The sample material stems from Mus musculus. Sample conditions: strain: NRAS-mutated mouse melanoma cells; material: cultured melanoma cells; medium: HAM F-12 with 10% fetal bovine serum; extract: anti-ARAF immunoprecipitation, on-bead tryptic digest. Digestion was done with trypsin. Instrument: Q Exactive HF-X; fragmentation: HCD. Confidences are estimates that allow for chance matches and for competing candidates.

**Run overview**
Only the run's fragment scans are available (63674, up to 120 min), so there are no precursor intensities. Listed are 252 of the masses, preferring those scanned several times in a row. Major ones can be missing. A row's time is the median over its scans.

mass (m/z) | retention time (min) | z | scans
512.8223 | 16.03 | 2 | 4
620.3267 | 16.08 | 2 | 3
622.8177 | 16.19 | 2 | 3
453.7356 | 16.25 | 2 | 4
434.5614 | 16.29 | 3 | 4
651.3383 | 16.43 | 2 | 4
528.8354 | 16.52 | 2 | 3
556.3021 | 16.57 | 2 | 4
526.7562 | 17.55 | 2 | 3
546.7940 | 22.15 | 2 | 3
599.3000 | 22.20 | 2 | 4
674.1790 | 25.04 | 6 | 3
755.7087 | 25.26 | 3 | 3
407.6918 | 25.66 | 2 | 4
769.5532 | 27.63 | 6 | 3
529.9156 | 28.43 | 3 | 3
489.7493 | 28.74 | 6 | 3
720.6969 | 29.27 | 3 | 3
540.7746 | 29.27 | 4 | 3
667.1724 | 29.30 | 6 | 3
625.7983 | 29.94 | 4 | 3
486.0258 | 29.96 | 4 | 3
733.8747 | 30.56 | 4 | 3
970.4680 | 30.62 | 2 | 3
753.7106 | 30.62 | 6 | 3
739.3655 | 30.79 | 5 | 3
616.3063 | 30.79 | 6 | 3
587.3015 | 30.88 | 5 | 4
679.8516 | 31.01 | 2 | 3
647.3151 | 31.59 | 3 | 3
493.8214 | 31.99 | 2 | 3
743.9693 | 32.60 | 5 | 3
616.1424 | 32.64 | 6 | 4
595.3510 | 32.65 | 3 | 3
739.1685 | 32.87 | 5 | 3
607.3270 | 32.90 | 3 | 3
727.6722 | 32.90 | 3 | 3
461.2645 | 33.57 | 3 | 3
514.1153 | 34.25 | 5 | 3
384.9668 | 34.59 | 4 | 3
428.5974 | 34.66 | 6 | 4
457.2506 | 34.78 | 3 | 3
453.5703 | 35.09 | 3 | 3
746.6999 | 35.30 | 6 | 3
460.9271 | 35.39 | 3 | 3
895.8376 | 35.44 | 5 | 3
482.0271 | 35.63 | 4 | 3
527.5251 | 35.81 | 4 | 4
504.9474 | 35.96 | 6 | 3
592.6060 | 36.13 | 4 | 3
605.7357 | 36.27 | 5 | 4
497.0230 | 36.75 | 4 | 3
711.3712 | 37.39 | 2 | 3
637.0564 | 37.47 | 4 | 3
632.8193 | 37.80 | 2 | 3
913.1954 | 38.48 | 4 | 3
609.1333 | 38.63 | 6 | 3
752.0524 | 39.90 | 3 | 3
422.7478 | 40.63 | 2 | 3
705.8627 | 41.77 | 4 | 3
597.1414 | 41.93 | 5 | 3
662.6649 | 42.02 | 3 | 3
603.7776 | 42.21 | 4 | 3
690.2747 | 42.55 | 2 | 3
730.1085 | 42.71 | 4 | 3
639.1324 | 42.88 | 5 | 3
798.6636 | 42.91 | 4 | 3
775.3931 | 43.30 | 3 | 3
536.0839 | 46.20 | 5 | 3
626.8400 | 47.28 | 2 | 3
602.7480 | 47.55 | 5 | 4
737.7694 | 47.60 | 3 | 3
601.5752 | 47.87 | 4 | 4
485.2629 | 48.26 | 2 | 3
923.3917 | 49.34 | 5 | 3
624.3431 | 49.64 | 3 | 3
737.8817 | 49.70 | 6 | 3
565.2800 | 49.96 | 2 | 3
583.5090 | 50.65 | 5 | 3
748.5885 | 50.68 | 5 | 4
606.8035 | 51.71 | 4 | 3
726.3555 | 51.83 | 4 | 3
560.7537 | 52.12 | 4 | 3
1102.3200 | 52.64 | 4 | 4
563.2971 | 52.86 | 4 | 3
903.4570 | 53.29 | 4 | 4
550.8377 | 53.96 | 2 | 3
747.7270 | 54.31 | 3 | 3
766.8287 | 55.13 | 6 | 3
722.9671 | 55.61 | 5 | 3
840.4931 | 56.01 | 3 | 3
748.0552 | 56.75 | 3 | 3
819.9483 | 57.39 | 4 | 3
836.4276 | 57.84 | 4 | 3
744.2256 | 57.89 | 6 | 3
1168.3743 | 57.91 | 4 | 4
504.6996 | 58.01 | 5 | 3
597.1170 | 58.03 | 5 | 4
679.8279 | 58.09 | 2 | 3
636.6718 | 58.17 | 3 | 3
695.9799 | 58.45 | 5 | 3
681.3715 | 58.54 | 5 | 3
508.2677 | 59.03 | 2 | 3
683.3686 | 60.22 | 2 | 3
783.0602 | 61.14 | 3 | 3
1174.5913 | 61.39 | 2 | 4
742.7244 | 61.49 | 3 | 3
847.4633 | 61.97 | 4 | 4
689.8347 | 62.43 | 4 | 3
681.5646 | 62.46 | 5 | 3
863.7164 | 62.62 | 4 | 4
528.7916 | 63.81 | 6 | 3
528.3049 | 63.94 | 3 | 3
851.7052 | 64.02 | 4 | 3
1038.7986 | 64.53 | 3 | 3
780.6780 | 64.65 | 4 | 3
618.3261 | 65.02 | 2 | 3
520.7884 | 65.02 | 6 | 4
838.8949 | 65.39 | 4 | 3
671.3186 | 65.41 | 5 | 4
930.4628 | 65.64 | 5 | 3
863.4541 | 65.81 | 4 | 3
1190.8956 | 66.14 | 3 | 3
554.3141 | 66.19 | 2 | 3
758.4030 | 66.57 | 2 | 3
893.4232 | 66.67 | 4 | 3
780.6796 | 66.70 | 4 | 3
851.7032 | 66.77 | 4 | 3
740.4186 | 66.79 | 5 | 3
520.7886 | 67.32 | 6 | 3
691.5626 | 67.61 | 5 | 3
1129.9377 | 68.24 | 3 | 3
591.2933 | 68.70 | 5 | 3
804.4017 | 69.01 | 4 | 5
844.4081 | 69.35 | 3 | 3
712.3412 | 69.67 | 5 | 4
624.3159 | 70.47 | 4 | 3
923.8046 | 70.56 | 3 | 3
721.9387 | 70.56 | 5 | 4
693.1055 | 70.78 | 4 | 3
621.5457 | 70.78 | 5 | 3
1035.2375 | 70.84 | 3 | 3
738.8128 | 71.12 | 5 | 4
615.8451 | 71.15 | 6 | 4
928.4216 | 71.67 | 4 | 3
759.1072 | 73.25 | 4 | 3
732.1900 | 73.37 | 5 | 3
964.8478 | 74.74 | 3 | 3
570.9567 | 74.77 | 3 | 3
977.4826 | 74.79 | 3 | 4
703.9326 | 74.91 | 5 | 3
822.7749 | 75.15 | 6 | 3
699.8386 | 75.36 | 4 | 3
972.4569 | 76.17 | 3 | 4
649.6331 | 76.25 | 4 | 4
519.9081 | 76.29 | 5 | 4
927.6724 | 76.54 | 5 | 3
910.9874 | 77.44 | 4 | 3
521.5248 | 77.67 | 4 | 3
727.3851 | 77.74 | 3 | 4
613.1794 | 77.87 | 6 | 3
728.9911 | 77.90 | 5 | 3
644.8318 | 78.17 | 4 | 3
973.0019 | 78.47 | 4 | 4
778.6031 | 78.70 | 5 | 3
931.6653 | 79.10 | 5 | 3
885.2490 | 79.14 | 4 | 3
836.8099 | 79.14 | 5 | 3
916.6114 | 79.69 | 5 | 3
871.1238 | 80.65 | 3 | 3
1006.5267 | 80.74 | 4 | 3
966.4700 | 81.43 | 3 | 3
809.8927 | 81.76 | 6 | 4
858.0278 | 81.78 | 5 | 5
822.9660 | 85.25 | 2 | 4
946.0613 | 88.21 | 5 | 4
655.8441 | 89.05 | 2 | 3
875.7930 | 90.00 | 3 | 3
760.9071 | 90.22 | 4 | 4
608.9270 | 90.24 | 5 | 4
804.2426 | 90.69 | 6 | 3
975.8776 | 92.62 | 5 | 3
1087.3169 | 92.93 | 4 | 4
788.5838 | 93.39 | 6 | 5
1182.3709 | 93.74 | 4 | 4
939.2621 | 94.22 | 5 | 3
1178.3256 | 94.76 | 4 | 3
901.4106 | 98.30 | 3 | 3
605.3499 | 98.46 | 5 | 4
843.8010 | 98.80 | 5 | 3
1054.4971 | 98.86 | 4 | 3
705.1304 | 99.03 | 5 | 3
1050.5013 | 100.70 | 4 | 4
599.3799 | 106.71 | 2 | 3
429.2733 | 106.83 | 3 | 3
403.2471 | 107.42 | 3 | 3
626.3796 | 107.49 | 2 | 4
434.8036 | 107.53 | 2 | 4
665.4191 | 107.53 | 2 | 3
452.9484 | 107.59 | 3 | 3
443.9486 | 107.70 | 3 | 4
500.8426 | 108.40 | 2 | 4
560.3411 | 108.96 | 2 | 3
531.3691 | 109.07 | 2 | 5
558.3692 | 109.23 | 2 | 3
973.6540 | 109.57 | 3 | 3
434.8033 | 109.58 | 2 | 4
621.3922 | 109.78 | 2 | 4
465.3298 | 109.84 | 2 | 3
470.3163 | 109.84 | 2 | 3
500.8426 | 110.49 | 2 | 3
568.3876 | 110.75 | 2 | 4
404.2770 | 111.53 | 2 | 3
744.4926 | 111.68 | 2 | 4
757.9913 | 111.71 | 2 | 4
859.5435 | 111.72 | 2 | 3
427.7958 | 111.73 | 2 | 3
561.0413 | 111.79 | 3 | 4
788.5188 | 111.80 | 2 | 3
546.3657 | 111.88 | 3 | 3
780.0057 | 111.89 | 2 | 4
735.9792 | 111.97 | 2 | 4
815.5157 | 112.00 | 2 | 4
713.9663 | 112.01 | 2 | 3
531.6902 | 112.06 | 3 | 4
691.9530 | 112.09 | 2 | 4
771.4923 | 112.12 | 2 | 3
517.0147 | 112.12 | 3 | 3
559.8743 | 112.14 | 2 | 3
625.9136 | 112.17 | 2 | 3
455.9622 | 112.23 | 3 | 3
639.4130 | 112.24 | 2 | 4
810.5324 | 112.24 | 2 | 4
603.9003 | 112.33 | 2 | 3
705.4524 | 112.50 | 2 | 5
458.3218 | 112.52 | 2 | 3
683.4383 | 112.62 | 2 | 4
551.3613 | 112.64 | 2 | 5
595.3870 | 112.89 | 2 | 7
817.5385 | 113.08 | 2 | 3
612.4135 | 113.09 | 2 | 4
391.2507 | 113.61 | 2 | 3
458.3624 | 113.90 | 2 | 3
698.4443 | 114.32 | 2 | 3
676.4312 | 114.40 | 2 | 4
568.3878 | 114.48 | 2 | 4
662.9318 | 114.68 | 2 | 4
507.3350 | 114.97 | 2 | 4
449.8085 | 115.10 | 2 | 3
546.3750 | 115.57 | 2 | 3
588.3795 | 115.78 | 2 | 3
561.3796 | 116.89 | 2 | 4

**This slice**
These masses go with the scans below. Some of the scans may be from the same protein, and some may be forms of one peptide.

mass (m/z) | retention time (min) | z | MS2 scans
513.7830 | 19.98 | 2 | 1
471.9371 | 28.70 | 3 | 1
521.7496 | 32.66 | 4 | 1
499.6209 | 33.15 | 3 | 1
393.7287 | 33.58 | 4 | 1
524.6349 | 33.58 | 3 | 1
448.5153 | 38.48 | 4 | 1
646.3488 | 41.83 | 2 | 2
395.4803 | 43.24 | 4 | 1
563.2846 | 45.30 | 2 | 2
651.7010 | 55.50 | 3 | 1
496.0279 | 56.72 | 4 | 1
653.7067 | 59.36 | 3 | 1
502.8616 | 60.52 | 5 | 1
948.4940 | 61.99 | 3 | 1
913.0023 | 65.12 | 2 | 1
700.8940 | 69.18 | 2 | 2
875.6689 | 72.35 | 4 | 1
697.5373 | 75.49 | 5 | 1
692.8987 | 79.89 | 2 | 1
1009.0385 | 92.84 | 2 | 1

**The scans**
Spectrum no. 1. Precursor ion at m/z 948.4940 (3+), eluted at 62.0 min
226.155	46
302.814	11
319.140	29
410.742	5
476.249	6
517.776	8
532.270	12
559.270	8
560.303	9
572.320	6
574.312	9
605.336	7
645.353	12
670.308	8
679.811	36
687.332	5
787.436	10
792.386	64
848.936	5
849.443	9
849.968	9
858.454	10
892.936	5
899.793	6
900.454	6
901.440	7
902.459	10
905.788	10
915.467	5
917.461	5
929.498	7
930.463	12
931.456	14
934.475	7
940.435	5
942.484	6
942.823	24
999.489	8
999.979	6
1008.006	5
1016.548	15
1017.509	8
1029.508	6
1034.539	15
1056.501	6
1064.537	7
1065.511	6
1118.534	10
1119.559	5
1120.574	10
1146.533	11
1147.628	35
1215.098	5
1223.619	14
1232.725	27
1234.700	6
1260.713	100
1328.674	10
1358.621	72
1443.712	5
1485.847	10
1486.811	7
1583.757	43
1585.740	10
Fragment matches:
787.44  y7+
902.46  y8+
1017.51  y9+
1146.53  y10+
1358.62  y12+
679.81  y12++
1583.76  y14+
792.39  y14++
848.94  y15++
605.34  b5+
1034.54  b9+
517.78  b9++
1147.63  b10+
574.31  b10++
1260.71  b11+
1485.85  b13+
1064.54  b19++
999.49  y9-H2O+
1016.55  b9-H2O+
942.48  precursor-H2O+++
942.82  precursor-NH3+++
226.16  internal PK
849.44  y15++ 13C
Peptide call: FTVTRPFQGLIPKPDEDDANRLGEK
Est. probability: 0.90
Protein: a variant or close relative of General transcription factor II-I repeat domain-containing protein 1 (Gtf2ird1, Q9JI57)

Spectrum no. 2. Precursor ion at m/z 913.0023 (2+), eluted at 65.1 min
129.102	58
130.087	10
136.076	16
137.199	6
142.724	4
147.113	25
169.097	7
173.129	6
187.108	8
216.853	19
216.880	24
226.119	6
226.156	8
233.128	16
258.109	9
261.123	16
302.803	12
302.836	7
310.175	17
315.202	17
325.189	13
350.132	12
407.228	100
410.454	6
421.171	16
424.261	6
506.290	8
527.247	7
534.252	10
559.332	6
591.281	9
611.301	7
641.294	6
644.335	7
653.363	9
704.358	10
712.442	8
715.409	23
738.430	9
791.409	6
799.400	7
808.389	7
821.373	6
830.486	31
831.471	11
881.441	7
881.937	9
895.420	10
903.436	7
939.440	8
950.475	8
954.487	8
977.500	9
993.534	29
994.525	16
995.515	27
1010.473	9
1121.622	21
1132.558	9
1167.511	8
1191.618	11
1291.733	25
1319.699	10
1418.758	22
Fragment matches:
147.11  y1+
310.18  y2+
407.23  y3+
506.29  y4+
830.49  y7+
993.53  y8+
1121.62  y9+
1291.73  y11+
738.43  y13++
831.47  y15++
350.13  b3+
421.17  b4+
534.25  b5+
591.28  b6+
704.36  b7+
995.52  b9+
1191.62  b11+
1319.70  b12+
1418.76  b13+
129.10  y1-H2O+
130.09  y1-NH3+
977.50  b9-H2O+
233.13  internal YP-CO
258.11  internal GEA
261.12  internal YP
136.08  immonium Y
Peptide call: YGEALGIKYPVQVPYK
Est. probability: 0.99
Protein: General transcription factor II-I repeat domain-containing protein 1 (Gtf2ird1, Q9JI57)

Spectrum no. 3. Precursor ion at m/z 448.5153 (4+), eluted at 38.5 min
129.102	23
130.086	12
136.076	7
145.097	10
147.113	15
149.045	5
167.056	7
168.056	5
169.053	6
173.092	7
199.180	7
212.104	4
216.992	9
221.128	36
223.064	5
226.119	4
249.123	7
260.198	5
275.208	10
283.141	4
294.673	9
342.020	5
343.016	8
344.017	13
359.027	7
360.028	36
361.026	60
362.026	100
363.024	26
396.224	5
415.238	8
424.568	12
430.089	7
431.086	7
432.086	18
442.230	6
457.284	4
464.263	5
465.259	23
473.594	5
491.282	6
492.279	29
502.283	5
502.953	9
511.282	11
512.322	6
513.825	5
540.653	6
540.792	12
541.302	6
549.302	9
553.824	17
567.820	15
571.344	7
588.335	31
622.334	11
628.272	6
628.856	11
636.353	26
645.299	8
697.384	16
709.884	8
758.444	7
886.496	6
Fragment matches:
147.11  y1+
260.20  y2+
512.32  b4+
511.28  b8++
567.82  b9++
636.35  b10++
424.57  b10+++
709.88  b11++
473.59  b11+++
129.10  y1-H2O+
130.09  y1-NH3+
502.28  b8-H2O++
Peptide call: RILEERHSIHFIIK
Est. probability: 0.90
Protein: General transcription factor II-I repeat domain-containing protein 1 (Gtf2ird1, Q9JI57)

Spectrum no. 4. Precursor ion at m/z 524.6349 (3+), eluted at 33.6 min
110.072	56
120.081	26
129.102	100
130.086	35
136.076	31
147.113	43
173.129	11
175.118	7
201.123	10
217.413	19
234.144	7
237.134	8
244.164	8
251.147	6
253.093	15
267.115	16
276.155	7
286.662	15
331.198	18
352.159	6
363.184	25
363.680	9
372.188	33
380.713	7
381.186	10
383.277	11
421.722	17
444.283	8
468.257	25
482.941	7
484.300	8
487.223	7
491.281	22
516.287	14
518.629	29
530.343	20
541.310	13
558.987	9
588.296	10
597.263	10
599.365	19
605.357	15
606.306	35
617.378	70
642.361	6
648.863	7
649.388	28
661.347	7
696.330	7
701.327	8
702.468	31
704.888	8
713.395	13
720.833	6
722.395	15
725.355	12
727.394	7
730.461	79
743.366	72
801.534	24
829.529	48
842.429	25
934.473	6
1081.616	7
Fragment matches:
147.11  y1+
276.16  y2+
363.18  y3+
491.28  y4+
606.31  y5+
743.37  y6+
372.19  y6++
842.43  y7+
421.72  y7++
383.28  b3+
530.34  b4+
617.38  b5+
730.46  b6+
829.53  b7+
1081.62  b9+
541.31  b9++
605.36  b10++
713.40  b12++
129.10  y1-H2O+
130.09  y1-NH3+
588.30  y5-H2O+
725.36  y6-H2O+
363.68  y6-NH3++
599.37  b5-H2O+
704.89  b12-NH3++
702.47  a6+
801.53  a7+
518.63  precursor-H2O+++
173.13  internal SI-CO
201.12  internal SI
237.13  internal VH
253.09  internal HD
352.16  internal VHD
381.19  internal HDK
110.07  immonium H
120.08  immonium F
Peptide call: RILFSIVHDKSEK
Est. probability: 0.99
Protein: General transcription factor II-I repeat domain-containing protein 1 (Gtf2ird1, Q9JI57)

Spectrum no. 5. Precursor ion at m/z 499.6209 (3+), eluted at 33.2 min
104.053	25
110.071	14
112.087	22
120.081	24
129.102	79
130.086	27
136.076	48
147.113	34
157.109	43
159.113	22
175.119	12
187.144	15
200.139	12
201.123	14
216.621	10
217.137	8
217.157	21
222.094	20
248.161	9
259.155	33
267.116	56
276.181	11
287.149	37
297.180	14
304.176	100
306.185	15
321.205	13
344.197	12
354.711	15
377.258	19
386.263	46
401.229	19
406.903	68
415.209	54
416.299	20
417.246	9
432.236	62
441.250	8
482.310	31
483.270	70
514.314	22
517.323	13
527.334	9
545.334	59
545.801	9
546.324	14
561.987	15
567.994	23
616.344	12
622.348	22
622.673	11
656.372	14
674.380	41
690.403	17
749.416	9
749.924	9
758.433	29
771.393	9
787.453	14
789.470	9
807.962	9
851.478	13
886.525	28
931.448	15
Fragment matches: -
Peptide call: no confident match

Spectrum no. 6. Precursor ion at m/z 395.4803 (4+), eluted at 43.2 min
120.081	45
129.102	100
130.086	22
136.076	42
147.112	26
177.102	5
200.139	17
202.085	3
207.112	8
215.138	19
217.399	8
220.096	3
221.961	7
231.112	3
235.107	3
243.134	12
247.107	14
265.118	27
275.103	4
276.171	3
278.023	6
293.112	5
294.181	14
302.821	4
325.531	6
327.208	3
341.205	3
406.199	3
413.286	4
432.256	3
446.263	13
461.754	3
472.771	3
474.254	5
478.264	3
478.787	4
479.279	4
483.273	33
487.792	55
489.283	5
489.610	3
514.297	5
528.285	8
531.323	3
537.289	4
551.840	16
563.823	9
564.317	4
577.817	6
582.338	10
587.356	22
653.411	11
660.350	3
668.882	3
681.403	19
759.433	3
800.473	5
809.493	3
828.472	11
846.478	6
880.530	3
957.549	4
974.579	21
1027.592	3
Fragment matches:
147.11  y1+
294.18  y2+
974.58  y8+
487.79  y8++
325.53  y8+++
551.84  y9++
587.36  y10++
446.26  y11+++
243.13  b2+
406.20  b3+
478.26  b12+++
129.10  y1-H2O+
130.09  y1-NH3+
276.17  y2-H2O+
489.28  y4-H2O+
957.55  y8-NH3+
478.79  y8-H2O++
479.28  y8-NH3++
215.14  a2+
200.14  internal AK
207.11  internal YA-CO
235.11  internal YA
265.12  internal EY-CO
275.10  internal EY-H2O
293.11  internal EY
582.34  internal PTRLN
681.40  internal PTRLNV
120.08  immonium F
136.08  immonium Y
Peptide call: IEYAKPTRLNVFK
Est. probability: 0.99
Protein: Heterogeneous nuclear ribonucleoprotein L (Hnrnpl, Q8R081)

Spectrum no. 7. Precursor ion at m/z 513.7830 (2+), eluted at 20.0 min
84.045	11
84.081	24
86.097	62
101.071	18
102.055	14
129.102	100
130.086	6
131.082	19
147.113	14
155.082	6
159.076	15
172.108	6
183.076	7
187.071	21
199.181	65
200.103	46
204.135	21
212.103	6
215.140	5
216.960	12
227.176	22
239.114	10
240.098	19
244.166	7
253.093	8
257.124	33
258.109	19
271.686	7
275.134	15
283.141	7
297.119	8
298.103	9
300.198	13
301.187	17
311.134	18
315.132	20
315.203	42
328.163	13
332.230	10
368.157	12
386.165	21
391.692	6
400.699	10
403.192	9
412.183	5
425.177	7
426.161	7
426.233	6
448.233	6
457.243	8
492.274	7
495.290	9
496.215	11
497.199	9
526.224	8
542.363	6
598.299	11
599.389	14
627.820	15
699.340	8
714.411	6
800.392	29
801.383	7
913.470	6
Fragment matches:
147.11  y1+
204.14  y2+
598.30  y6+
699.34  y7+
800.39  y8+
400.70  y8++
913.47  y9+
457.24  y9++
227.18  b2+
129.10  y1-H2O+
130.09  y1-NH3+
391.69  y8-H2O++
448.23  y9-H2O++
199.18  a2+
240.10  internal EAG-H2O
258.11  internal EAG
425.18  internal TGHE
84.05  immonium E-H2O
84.08  immonium K-NH3
86.10  immonium L/I
102.06  immonium E
Peptide call: ILTTGHEAGK
Est. probability: 0.99
Protein: General transcription factor II-I repeat domain-containing protein 1 (Gtf2ird1, Q9JI57)

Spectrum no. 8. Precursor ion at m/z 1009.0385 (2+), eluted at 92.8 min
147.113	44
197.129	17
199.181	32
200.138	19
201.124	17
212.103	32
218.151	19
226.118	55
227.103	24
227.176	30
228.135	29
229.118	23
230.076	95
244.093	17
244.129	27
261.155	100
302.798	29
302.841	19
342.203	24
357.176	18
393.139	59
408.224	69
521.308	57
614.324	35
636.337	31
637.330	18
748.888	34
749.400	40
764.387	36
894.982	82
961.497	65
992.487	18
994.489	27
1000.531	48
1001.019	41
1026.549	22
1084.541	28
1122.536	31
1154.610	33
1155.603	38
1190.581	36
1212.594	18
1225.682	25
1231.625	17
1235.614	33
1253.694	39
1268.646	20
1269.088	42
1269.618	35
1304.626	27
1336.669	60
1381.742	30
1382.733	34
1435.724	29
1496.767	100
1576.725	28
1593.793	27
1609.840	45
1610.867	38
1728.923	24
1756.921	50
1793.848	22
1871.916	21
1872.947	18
Fragment matches:
147.11  y1+
261.16  y2+
408.22  y3+
521.31  y4+
636.34  y5+
764.39  y6+
894.98  y15++
229.12  b2+
342.20  b3+
1026.55  b9+
1154.61  b10+
1253.69  b11+
1381.74  b12+
1496.77  b13+
748.89  b13++
1609.84  b14+
1756.92  b15+
244.13  y2-NH3+
201.12  a2+
1225.68  a11+
1728.92  a15+
1000.53  precursor-NH3++
357.18  internal EQV
Peptide call: IDIANTLREQVQDLFNK
Est. probability: 0.99
Protein: General transcription factor II-I repeat domain-containing protein 1 (Gtf2ird1, Q9JI57)

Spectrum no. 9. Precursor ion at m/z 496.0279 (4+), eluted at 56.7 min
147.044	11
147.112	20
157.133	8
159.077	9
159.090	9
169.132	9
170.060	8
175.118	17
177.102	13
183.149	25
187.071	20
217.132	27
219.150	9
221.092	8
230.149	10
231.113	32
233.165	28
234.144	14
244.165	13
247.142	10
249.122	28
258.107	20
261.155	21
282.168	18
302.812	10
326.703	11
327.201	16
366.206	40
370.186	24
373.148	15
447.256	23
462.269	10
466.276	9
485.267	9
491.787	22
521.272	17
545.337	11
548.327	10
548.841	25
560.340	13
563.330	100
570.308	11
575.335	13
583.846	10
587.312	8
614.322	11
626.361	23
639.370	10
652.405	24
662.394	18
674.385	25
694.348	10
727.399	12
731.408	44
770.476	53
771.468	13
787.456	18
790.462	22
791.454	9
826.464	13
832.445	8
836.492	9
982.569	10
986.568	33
Compared with scan 2, this peptide measures about 156.09 Da heavier. Shifted by that mass: that scan's y2+ to 466.28 (y3+ here), y3+ to 563.33 (y4+ here), y4+ to 662.39 (y5+ here), y7+ to 986.57 (y8+ here).
Fragment matches:
175.12  y1+
466.28  y3+
563.33  y4+
282.17  y4++
662.39  y5+
790.46  y6+
986.57  y8+
639.37  y10++
221.09  b2+
587.31  b11-H2O++
258.11  internal GEA
327.20  internal VQV
462.27  internal GIKY
Peptide call: YGEALGIKYPVQVPYKR
Est. probability: 0.99
Protein: General transcription factor II-I repeat domain-containing protein 1 (Gtf2ird1, Q9JI57)

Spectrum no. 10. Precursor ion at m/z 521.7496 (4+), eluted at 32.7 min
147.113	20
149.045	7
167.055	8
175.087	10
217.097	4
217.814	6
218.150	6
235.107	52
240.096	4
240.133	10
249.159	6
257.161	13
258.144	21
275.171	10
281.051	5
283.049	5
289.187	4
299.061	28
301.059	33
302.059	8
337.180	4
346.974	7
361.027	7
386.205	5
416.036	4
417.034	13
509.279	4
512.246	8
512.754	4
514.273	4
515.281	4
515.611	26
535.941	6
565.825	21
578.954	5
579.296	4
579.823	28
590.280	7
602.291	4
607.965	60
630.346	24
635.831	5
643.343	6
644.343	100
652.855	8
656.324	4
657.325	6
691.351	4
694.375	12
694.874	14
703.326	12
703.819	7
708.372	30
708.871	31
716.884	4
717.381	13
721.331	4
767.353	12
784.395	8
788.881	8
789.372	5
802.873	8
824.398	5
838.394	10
Fragment matches:
147.11  y1+
218.15  y2+
289.19  y3+
643.34  y6+
535.94  y14+++
578.95  y15+++
607.97  y16+++
721.33  b12++
235.11  a2+
Peptide call: DFSESRNNRFSTPEQAAK
Est. probability: 0.90
Protein: Heterogeneous nuclear ribonucleoprotein L (Hnrnpl, Q8R081)

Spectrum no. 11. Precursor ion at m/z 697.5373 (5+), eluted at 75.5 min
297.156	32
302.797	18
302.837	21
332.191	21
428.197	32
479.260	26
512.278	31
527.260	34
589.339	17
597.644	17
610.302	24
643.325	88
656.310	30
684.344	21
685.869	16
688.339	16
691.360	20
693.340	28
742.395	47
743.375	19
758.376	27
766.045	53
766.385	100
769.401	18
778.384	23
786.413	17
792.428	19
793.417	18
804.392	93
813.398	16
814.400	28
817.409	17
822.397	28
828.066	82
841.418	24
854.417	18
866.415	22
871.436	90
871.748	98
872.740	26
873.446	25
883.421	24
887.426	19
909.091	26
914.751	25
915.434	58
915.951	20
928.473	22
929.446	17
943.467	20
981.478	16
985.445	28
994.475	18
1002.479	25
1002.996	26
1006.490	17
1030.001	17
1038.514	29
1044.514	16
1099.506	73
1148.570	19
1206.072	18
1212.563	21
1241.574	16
Fragment matches:
332.19  y3+
479.26  y4+
610.30  y5+
985.45  y8+
1099.51  y9+
1212.56  y10+
597.64  y15+++
1003.00  y17++
1038.51  y18++
1148.57  y20++
766.05  y20+++
1206.07  y21++
804.39  y21+++
828.07  y22+++
914.75  y24+++
512.28  b6+
643.33  b7+
742.40  b8+
871.44  b9+
1002.48  b10+
871.75  b25+++
994.48  y17-NH3++
1030.00  y18-NH3++
854.42  b9-NH3+
1241.57  b24-NH3++
297.16  internal PGAA
428.20  internal PGAAM
527.26  internal PGAAMV
766.39  y20+++ 13C
Peptide call: SKPGAAMVEMADGYAVDRAITHLNNNFMFGQK
Est. probability: 0.99
Protein: Heterogeneous nuclear ribonucleoprotein L (Hnrnpl, Q8R081)

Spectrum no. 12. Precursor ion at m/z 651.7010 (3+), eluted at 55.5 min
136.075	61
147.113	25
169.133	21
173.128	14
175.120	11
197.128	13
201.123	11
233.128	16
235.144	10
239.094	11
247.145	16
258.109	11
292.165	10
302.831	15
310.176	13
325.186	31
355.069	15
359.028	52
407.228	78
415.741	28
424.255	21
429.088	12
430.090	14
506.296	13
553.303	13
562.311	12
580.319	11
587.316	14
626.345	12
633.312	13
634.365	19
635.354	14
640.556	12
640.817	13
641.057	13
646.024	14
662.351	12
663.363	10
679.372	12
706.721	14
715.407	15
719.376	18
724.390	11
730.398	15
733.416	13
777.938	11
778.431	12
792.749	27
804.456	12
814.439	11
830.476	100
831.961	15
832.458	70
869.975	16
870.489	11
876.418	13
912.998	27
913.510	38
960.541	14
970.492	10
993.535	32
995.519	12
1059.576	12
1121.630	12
Relative to scan 2, this peptide measures about 128.09 Da heavier. Shared peaks include scan 2's y1+, y2+, y3+, y4+, y7+, y8+ and y9+. Moved by the same mass: scan 2's b5+ to 662.35 (b6+ here), b6+ to 719.38 (b7+ here), b7+ to 832.46 (b8+ here).
Fragment matches:
147.11  y1+
310.18  y2+
407.23  y3+
506.30  y4+
733.42  y6+
830.48  y7+
415.74  y7++
993.54  y8+
1121.63  y9+
913.00  y16++
292.17  b2+
662.35  b6+
719.38  b7+
832.46  b8+
960.54  b9+
562.31  b10++
724.39  b13++
814.44  b8-H2O+
553.30  b10-H2O++
804.46  a8+
646.02  precursor-NH3+++
169.13  internal PV-CO
197.13  internal PV
258.11  internal GEA
325.19  internal PVQ
424.26  internal PVQV
136.08  immonium Y
Peptide call: KYGEALGIKYPVQVPYK
Est. probability: 0.99
Protein: General transcription factor II-I repeat domain-containing protein 1 (Gtf2ird1, Q9JI57)

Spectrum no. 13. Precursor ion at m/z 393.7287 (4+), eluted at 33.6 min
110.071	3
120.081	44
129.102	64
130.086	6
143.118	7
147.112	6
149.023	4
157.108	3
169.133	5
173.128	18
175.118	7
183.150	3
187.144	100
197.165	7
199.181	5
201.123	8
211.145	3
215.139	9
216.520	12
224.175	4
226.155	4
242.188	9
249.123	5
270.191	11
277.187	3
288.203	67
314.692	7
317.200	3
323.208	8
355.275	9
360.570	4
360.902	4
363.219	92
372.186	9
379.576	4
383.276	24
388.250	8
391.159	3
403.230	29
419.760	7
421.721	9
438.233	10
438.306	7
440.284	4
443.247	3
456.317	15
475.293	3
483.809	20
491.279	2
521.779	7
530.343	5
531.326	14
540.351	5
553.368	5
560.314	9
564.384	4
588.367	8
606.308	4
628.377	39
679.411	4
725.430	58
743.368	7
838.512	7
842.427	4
The same neutral mass as scan 4, at another charge and at about the same time. Shared peaks include scan 4's b4+, y1+, y4+, y5+, y6+, y6++, y7+ and y7++.
Fragment matches:
147.11  y1+
491.28  y4+
606.31  y5+
743.37  y6+
372.19  y6++
842.43  y7+
421.72  y7++
521.78  y9++
270.19  b2+
383.28  b3+
530.34  b4+
129.10  y1-H2O+
130.09  y1-NH3+
355.28  a3+
110.07  immonium H
120.08  immonium F
Peptide call: RILFSIVHDKSEK
Est. probability: 0.99
Protein: General transcription factor II-I repeat domain-containing protein 1 (Gtf2ird1, Q9JI57)
Likely also present: TLKLPPKDLR [z=3] - y1+ 175.12, b2+ 215.14, y2+ 288.20, y3+ 403.23, b4+ 456.32, y4+ 531.33, b5+ 553.37, y5+ 628.38, y6+ 725.43, y7+ 838.51

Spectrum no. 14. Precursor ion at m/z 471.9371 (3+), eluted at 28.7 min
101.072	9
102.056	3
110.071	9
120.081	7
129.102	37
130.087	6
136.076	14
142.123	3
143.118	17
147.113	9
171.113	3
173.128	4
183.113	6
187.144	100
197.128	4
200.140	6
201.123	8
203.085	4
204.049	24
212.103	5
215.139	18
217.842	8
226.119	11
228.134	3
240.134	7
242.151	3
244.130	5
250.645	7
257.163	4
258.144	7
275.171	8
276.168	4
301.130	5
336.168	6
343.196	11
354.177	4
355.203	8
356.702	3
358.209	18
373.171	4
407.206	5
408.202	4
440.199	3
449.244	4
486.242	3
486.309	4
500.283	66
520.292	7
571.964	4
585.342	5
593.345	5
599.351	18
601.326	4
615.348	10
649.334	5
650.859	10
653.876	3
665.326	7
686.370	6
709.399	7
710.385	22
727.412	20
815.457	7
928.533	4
Fragment matches:
147.11  y1+
358.21  y3+
486.31  y4+
615.35  y5+
815.46  y7+
928.53  y8+
593.35  y10++
650.86  y11++
686.37  b6+
129.10  y1-H2O+
130.09  y1-NH3+
244.13  y2-NH3+
520.29  b9-NH3++
201.12  a2+
102.06  immonium E
Peptide call: LDKELSIEKPNK
Est. probability: 0.99
Protein: Microtubule-associated protein (Map4, E9PZ43)
Likely also present: TIQVPQQK [z=2] - b2+ 215.14, y2+ 275.17, b3+ 343.20, y4+ 500.28, y5+ 599.35, y6+ 727.41

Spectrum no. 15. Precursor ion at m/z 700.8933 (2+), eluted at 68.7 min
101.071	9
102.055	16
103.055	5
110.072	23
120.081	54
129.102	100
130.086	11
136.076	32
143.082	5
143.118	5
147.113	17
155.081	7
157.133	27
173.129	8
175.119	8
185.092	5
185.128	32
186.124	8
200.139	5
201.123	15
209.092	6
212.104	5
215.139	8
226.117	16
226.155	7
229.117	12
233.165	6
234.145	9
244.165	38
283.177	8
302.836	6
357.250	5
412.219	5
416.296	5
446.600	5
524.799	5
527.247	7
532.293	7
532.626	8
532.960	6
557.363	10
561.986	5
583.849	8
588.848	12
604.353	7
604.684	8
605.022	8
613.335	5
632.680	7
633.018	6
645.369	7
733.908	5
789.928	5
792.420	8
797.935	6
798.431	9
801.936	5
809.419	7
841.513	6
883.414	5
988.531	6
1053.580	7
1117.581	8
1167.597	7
Fragment matches:
147.11  y1+
244.17  y2+
357.25  y3+
557.36  y5+
841.51  y8+
1117.58  y10+
185.13  b2+
129.10  y1-H2O+
130.09  y1-NH3+
226.16  y2-H2O+
157.13  a2+
102.06  immonium E
Peptide call: ALVEM(ox)NGISLLPK
Est. probability: 0.99
Protein: General transcription factor II-I repeat domain-containing protein 1 (Gtf2ird1, Q9JI57)

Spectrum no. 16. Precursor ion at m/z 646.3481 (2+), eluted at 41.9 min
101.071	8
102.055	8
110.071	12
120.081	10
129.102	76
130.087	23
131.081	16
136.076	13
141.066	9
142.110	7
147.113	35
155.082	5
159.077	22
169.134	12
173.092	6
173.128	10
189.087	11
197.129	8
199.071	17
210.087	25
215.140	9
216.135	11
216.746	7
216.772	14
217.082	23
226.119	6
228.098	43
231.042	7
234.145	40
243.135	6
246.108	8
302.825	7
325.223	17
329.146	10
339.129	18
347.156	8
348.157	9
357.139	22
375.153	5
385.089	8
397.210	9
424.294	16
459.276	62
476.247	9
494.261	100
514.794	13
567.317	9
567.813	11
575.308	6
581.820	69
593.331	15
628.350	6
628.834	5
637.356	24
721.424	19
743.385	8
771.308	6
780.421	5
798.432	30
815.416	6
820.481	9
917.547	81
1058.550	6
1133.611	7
Fragment matches:
147.11  y1+
234.15  y2+
397.21  y3+
494.26  y4+
593.33  y5+
721.42  y6+
917.55  y8+
459.28  y8++
1133.61  y10+
567.32  y10++
159.08  b2+
246.11  b3+
375.15  b4+
798.43  b8+
1058.55  b10+
129.10  y1-H2O+
130.09  y1-NH3+
216.14  y2-H2O+
476.25  y4-H2O+
514.79  y9-H2O++
141.07  b2-H2O+
228.10  b3-H2O+
357.14  b4-H2O+
780.42  b8-H2O+
131.08  a2+
347.16  a4+
169.13  internal PV-CO
189.09  internal TS
197.13  internal PV
199.07  internal SE-H2O
217.08  internal SE
325.22  internal PVK
348.16  internal PYS
424.29  internal PVKV
102.06  immonium E
136.08  immonium Y
567.81  y10++ 13C
Peptide call: GTSEPVKVPYSK
Est. probability: 0.99
Protein: General transcription factor II-I repeat domain-containing protein 1 (Gtf2ird1, Q9JI57)

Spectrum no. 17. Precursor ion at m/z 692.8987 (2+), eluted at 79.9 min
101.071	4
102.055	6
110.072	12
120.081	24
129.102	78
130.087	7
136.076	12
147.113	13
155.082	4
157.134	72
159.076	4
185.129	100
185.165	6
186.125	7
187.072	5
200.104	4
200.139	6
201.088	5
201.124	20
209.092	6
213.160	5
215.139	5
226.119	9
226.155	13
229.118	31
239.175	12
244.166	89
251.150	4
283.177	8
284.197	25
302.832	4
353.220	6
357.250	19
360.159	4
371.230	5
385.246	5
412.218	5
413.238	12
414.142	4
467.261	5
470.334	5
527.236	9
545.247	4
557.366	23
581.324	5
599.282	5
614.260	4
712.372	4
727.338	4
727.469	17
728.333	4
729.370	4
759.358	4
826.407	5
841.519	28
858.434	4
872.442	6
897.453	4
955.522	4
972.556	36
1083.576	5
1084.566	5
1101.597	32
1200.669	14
Relative to scan 15, the neutral mass is about 15.99 Da lighter. Shared peaks include that scan's b2+, y1+, y2+, y3+, y5+ and y8+. Shifted by that mass: scan 15's y10+ to 1101.60.
Fragment matches:
147.11  y1+
244.17  y2+
357.25  y3+
470.33  y4+
557.37  y5+
727.47  y7+
841.52  y8+
972.56  y9+
1101.60  y10+
1200.67  y11+
185.13  b2+
284.20  b3+
413.24  b4+
129.10  y1-H2O+
130.09  y1-NH3+
226.16  y2-H2O+
955.52  y9-NH3+
1084.57  y10-NH3+
897.45  b9-H2O+
157.13  a2+
385.25  a4+
185.17  internal LV-CO
201.12  internal IS
213.16  internal LV
229.12  internal VE
360.16  internal VEM
371.23  internal GISL
102.06  immonium E
Peptide call: ALVEMNGISLLPK
Est. probability: 0.99
Protein: General transcription factor II-I repeat domain-containing protein 1 (Gtf2ird1, Q9JI57)

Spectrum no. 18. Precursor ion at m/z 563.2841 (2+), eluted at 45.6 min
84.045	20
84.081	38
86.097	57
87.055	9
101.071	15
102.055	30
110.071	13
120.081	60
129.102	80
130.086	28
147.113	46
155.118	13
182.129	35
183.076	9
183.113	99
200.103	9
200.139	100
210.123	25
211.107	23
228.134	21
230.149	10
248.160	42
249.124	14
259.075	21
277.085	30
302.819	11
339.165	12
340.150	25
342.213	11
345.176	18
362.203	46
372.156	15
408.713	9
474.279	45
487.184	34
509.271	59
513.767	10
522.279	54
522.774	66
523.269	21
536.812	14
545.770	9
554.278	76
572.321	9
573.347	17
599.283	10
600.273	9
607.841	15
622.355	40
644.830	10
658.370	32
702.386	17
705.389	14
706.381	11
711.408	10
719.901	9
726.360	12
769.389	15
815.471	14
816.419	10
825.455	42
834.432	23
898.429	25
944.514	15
Fragment matches:
147.11  y1+
248.16  y2+
362.20  y3+
509.27  y4+
622.36  y5+
769.39  y6+
898.43  y7+
228.13  b2+
129.10  y1-H2O+
130.09  y1-NH3+
230.15  y2-H2O+
345.18  y3-NH3+
705.39  y6-CH4SO+
834.43  y7-CH4SO+
210.12  b2-H2O+
211.11  b2-NH3+
339.17  b3-H2O+
340.15  b3-NH3+
487.18  b4-NH3+
599.28  b5-H2O+
600.27  b5-NH3+
101.07  a1+
200.14  a2+
554.28  precursor-H2O++
259.08  internal EM(ox)-H2O
277.09  internal EM(ox)
84.05  immonium E-H2O
84.08  immonium K-NH3
86.10  immonium L/I
87.06  immonium N
102.06  immonium E
120.08  immonium F
Peptide call: QVEM(ox)LFNTK
Est. probability: 0.99
Protein: General transcription factor II-I repeat domain-containing protein 1 (Gtf2ird1, Q9JI57)

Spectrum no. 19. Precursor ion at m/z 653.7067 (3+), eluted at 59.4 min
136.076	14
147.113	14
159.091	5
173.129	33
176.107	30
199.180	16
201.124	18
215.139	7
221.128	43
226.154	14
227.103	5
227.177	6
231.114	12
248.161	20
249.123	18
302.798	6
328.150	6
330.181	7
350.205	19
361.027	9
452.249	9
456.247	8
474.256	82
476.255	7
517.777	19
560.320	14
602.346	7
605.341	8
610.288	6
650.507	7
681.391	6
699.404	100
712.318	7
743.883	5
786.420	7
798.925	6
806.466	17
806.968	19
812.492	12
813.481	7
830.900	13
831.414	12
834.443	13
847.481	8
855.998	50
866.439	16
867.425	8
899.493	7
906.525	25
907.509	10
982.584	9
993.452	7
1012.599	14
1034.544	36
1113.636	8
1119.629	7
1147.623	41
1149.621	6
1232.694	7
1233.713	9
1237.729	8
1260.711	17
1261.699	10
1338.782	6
Fragment matches:
147.11  y1+
248.16  y2+
474.26  y4+
602.35  y5+
699.40  y6+
350.21  y6++
812.49  y7+
982.58  y9+
806.47  y14++
856.00  y15++
906.53  y16++
249.12  b2+
605.34  b5+
1034.54  b9+
517.78  b9++
1147.62  b10+
1260.71  b11+
456.25  y4-H2O+
681.39  y6-H2O+
231.11  b2-H2O+
330.18  b3-H2O+
847.48  b15-H2O++
221.13  a2+
1119.63  a10+
173.13  internal TV-CO
199.18  internal LI-CO
201.12  internal TV
226.15  internal PK
227.10  internal PE
227.18  internal LI
328.15  internal PET
452.25  internal PKPE
806.97  y14++ 13C
Peptide call: FTVTRPFQGLIPKPETK
Est. probability: 0.99
Protein: General transcription factor II-I repeat domain-containing protein 1 (Gtf2ird1, Q9JI57)

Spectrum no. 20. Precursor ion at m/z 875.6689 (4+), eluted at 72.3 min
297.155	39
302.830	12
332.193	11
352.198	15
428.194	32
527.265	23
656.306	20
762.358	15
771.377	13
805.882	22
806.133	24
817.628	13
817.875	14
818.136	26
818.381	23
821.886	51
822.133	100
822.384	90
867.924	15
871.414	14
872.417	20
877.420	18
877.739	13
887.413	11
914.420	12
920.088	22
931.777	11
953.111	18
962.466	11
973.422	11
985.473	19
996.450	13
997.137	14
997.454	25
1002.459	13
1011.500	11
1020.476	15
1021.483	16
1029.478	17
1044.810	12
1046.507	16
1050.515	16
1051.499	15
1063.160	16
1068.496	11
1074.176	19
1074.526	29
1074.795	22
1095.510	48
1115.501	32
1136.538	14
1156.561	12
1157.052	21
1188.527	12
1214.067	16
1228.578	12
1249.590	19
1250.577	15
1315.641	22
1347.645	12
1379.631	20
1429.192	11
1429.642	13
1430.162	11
Relative to scan 11, this peptide measures about 16.00 Da heavier. Shared peaks include that scan's b10+ and y3+. Shifted by that mass, divided by the ion's charge: that scan's y9+ to 1115.50, y10+ to 1228.58, y18++ to 1046.51, y20++ to 1156.56, y20+++ to 771.38.
Fragment matches:
332.19  y3+
887.41  y7+
1115.50  y9+
1228.58  y10+
527.27  y13+++
1046.51  y18++
1156.56  y20++
771.38  y20+++
1214.07  y21++
1249.59  y22++
1379.63  y24++
920.09  y24+++
1429.19  y25++
953.11  y25+++
1020.48  y27+++
1063.16  y29+++
1095.51  y30+++
821.89  y30++++
1002.46  b10+
1188.53  b12+
1136.54  b22++
352.20  b4-H2O+
871.41  precursor-NH3++++
297.16  internal PGAA
428.19  internal PGAAM
822.13  y30++++ 13C
822.38  y30++++ 13C2
Peptide call: SKPGAAMVEMADGYAVDRAITHLNNNFM(ox)FGQK
Est. probability: 0.90
Protein: Heterogeneous nuclear ribonucleoprotein L (Hnrnpl, Q8R081)

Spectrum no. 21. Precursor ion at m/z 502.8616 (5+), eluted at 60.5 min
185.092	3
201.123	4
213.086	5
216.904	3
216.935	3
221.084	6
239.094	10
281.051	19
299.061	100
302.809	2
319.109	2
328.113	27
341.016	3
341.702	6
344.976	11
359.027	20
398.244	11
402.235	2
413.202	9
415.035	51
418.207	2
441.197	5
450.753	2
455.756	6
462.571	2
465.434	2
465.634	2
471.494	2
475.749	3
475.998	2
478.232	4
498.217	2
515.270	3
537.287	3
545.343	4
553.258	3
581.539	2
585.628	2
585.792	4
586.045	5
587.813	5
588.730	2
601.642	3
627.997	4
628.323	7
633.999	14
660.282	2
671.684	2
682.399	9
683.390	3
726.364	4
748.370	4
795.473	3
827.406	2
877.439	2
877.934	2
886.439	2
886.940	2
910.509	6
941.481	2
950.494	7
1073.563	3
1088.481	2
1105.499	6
Fragment matches:
545.34  y4+
682.40  y5+
341.70  y5++
795.47  y6+
398.24  y6++
910.51  y7+
455.76  y7++
1073.56  y8+
537.29  y8++
587.81  y9++
462.57  y11+++
601.64  y14+++
950.49  y15++
634.00  y15+++
671.68  y16+++
748.37  y18+++
498.22  b5+
941.48  y15-H2O++
628.32  precursor++++
328.11  internal PDD
441.20  internal LPDD
515.27  internal PFRN
726.36  internal PFRNPN
Peptide call: GLPDDIPFRNPNTYDIHRLEK
Est. probability: 0.99
Protein: General transcription factor II-I repeat domain-containing protein 1 (Gtf2ird1, Q9JI57)

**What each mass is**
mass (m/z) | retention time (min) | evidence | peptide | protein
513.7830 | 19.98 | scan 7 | ILTTGHEAGK | Gtf2ird1
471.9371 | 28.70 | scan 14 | LDKELSIEKPNK | Map4
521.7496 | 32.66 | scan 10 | DFSESRNNRFSTPEQAAK | Hnrnpl
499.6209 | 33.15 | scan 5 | no label | -
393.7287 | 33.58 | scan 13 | RILFSIVHDKSEK | Gtf2ird1
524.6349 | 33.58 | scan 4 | RILFSIVHDKSEK | Gtf2ird1
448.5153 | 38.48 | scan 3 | RILEERHSIHFIIK | Gtf2ird1
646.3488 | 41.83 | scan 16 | GTSEPVKVPYSK | Gtf2ird1
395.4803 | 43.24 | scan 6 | IEYAKPTRLNVFK | Hnrnpl
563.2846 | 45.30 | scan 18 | QVEM(ox)LFNTK | Gtf2ird1
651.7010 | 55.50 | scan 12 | KYGEALGIKYPVQVPYK | Gtf2ird1
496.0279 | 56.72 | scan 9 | YGEALGIKYPVQVPYKR | Gtf2ird1
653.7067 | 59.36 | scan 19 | FTVTRPFQGLIPKPETK | Gtf2ird1
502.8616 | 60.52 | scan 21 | GLPDDIPFRNPNTYDIHRLEK | Gtf2ird1
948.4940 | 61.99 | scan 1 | FTVTRPFQGLIPKPDEDDANRLGEK | a variant or close relative of Gtf2ird1
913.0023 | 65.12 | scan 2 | YGEALGIKYPVQVPYK | Gtf2ird1
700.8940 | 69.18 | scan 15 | ALVEM(ox)NGISLLPK | Gtf2ird1
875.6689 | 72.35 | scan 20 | SKPGAAMVEMADGYAVDRAITHLNNNFM(ox)FGQK | Hnrnpl
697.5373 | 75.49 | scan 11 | SKPGAAMVEMADGYAVDRAITHLNNNFMFGQK | Hnrnpl
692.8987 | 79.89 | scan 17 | ALVEMNGISLLPK | Gtf2ird1
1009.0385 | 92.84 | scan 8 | IDIANTLREQVQDLFNK | Gtf2ird1

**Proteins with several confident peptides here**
- Scans 1, 2, 3, 4, 7, 8, 9, 12, 13, 15, 16, 17, 18, 19 and 21: 13 peptides of General transcription factor II-I repeat domain-containing protein 1 (Gtf2ird1, Q9JI57) or of its close relatives.
- Scans 6, 10, 11 and 20: 3 peptides of Heterogeneous nuclear ribonucleoprotein L (Hnrnpl, Q8R081). These scans cover residues 262-274, 414-445 and 473-490 of its 586 residues.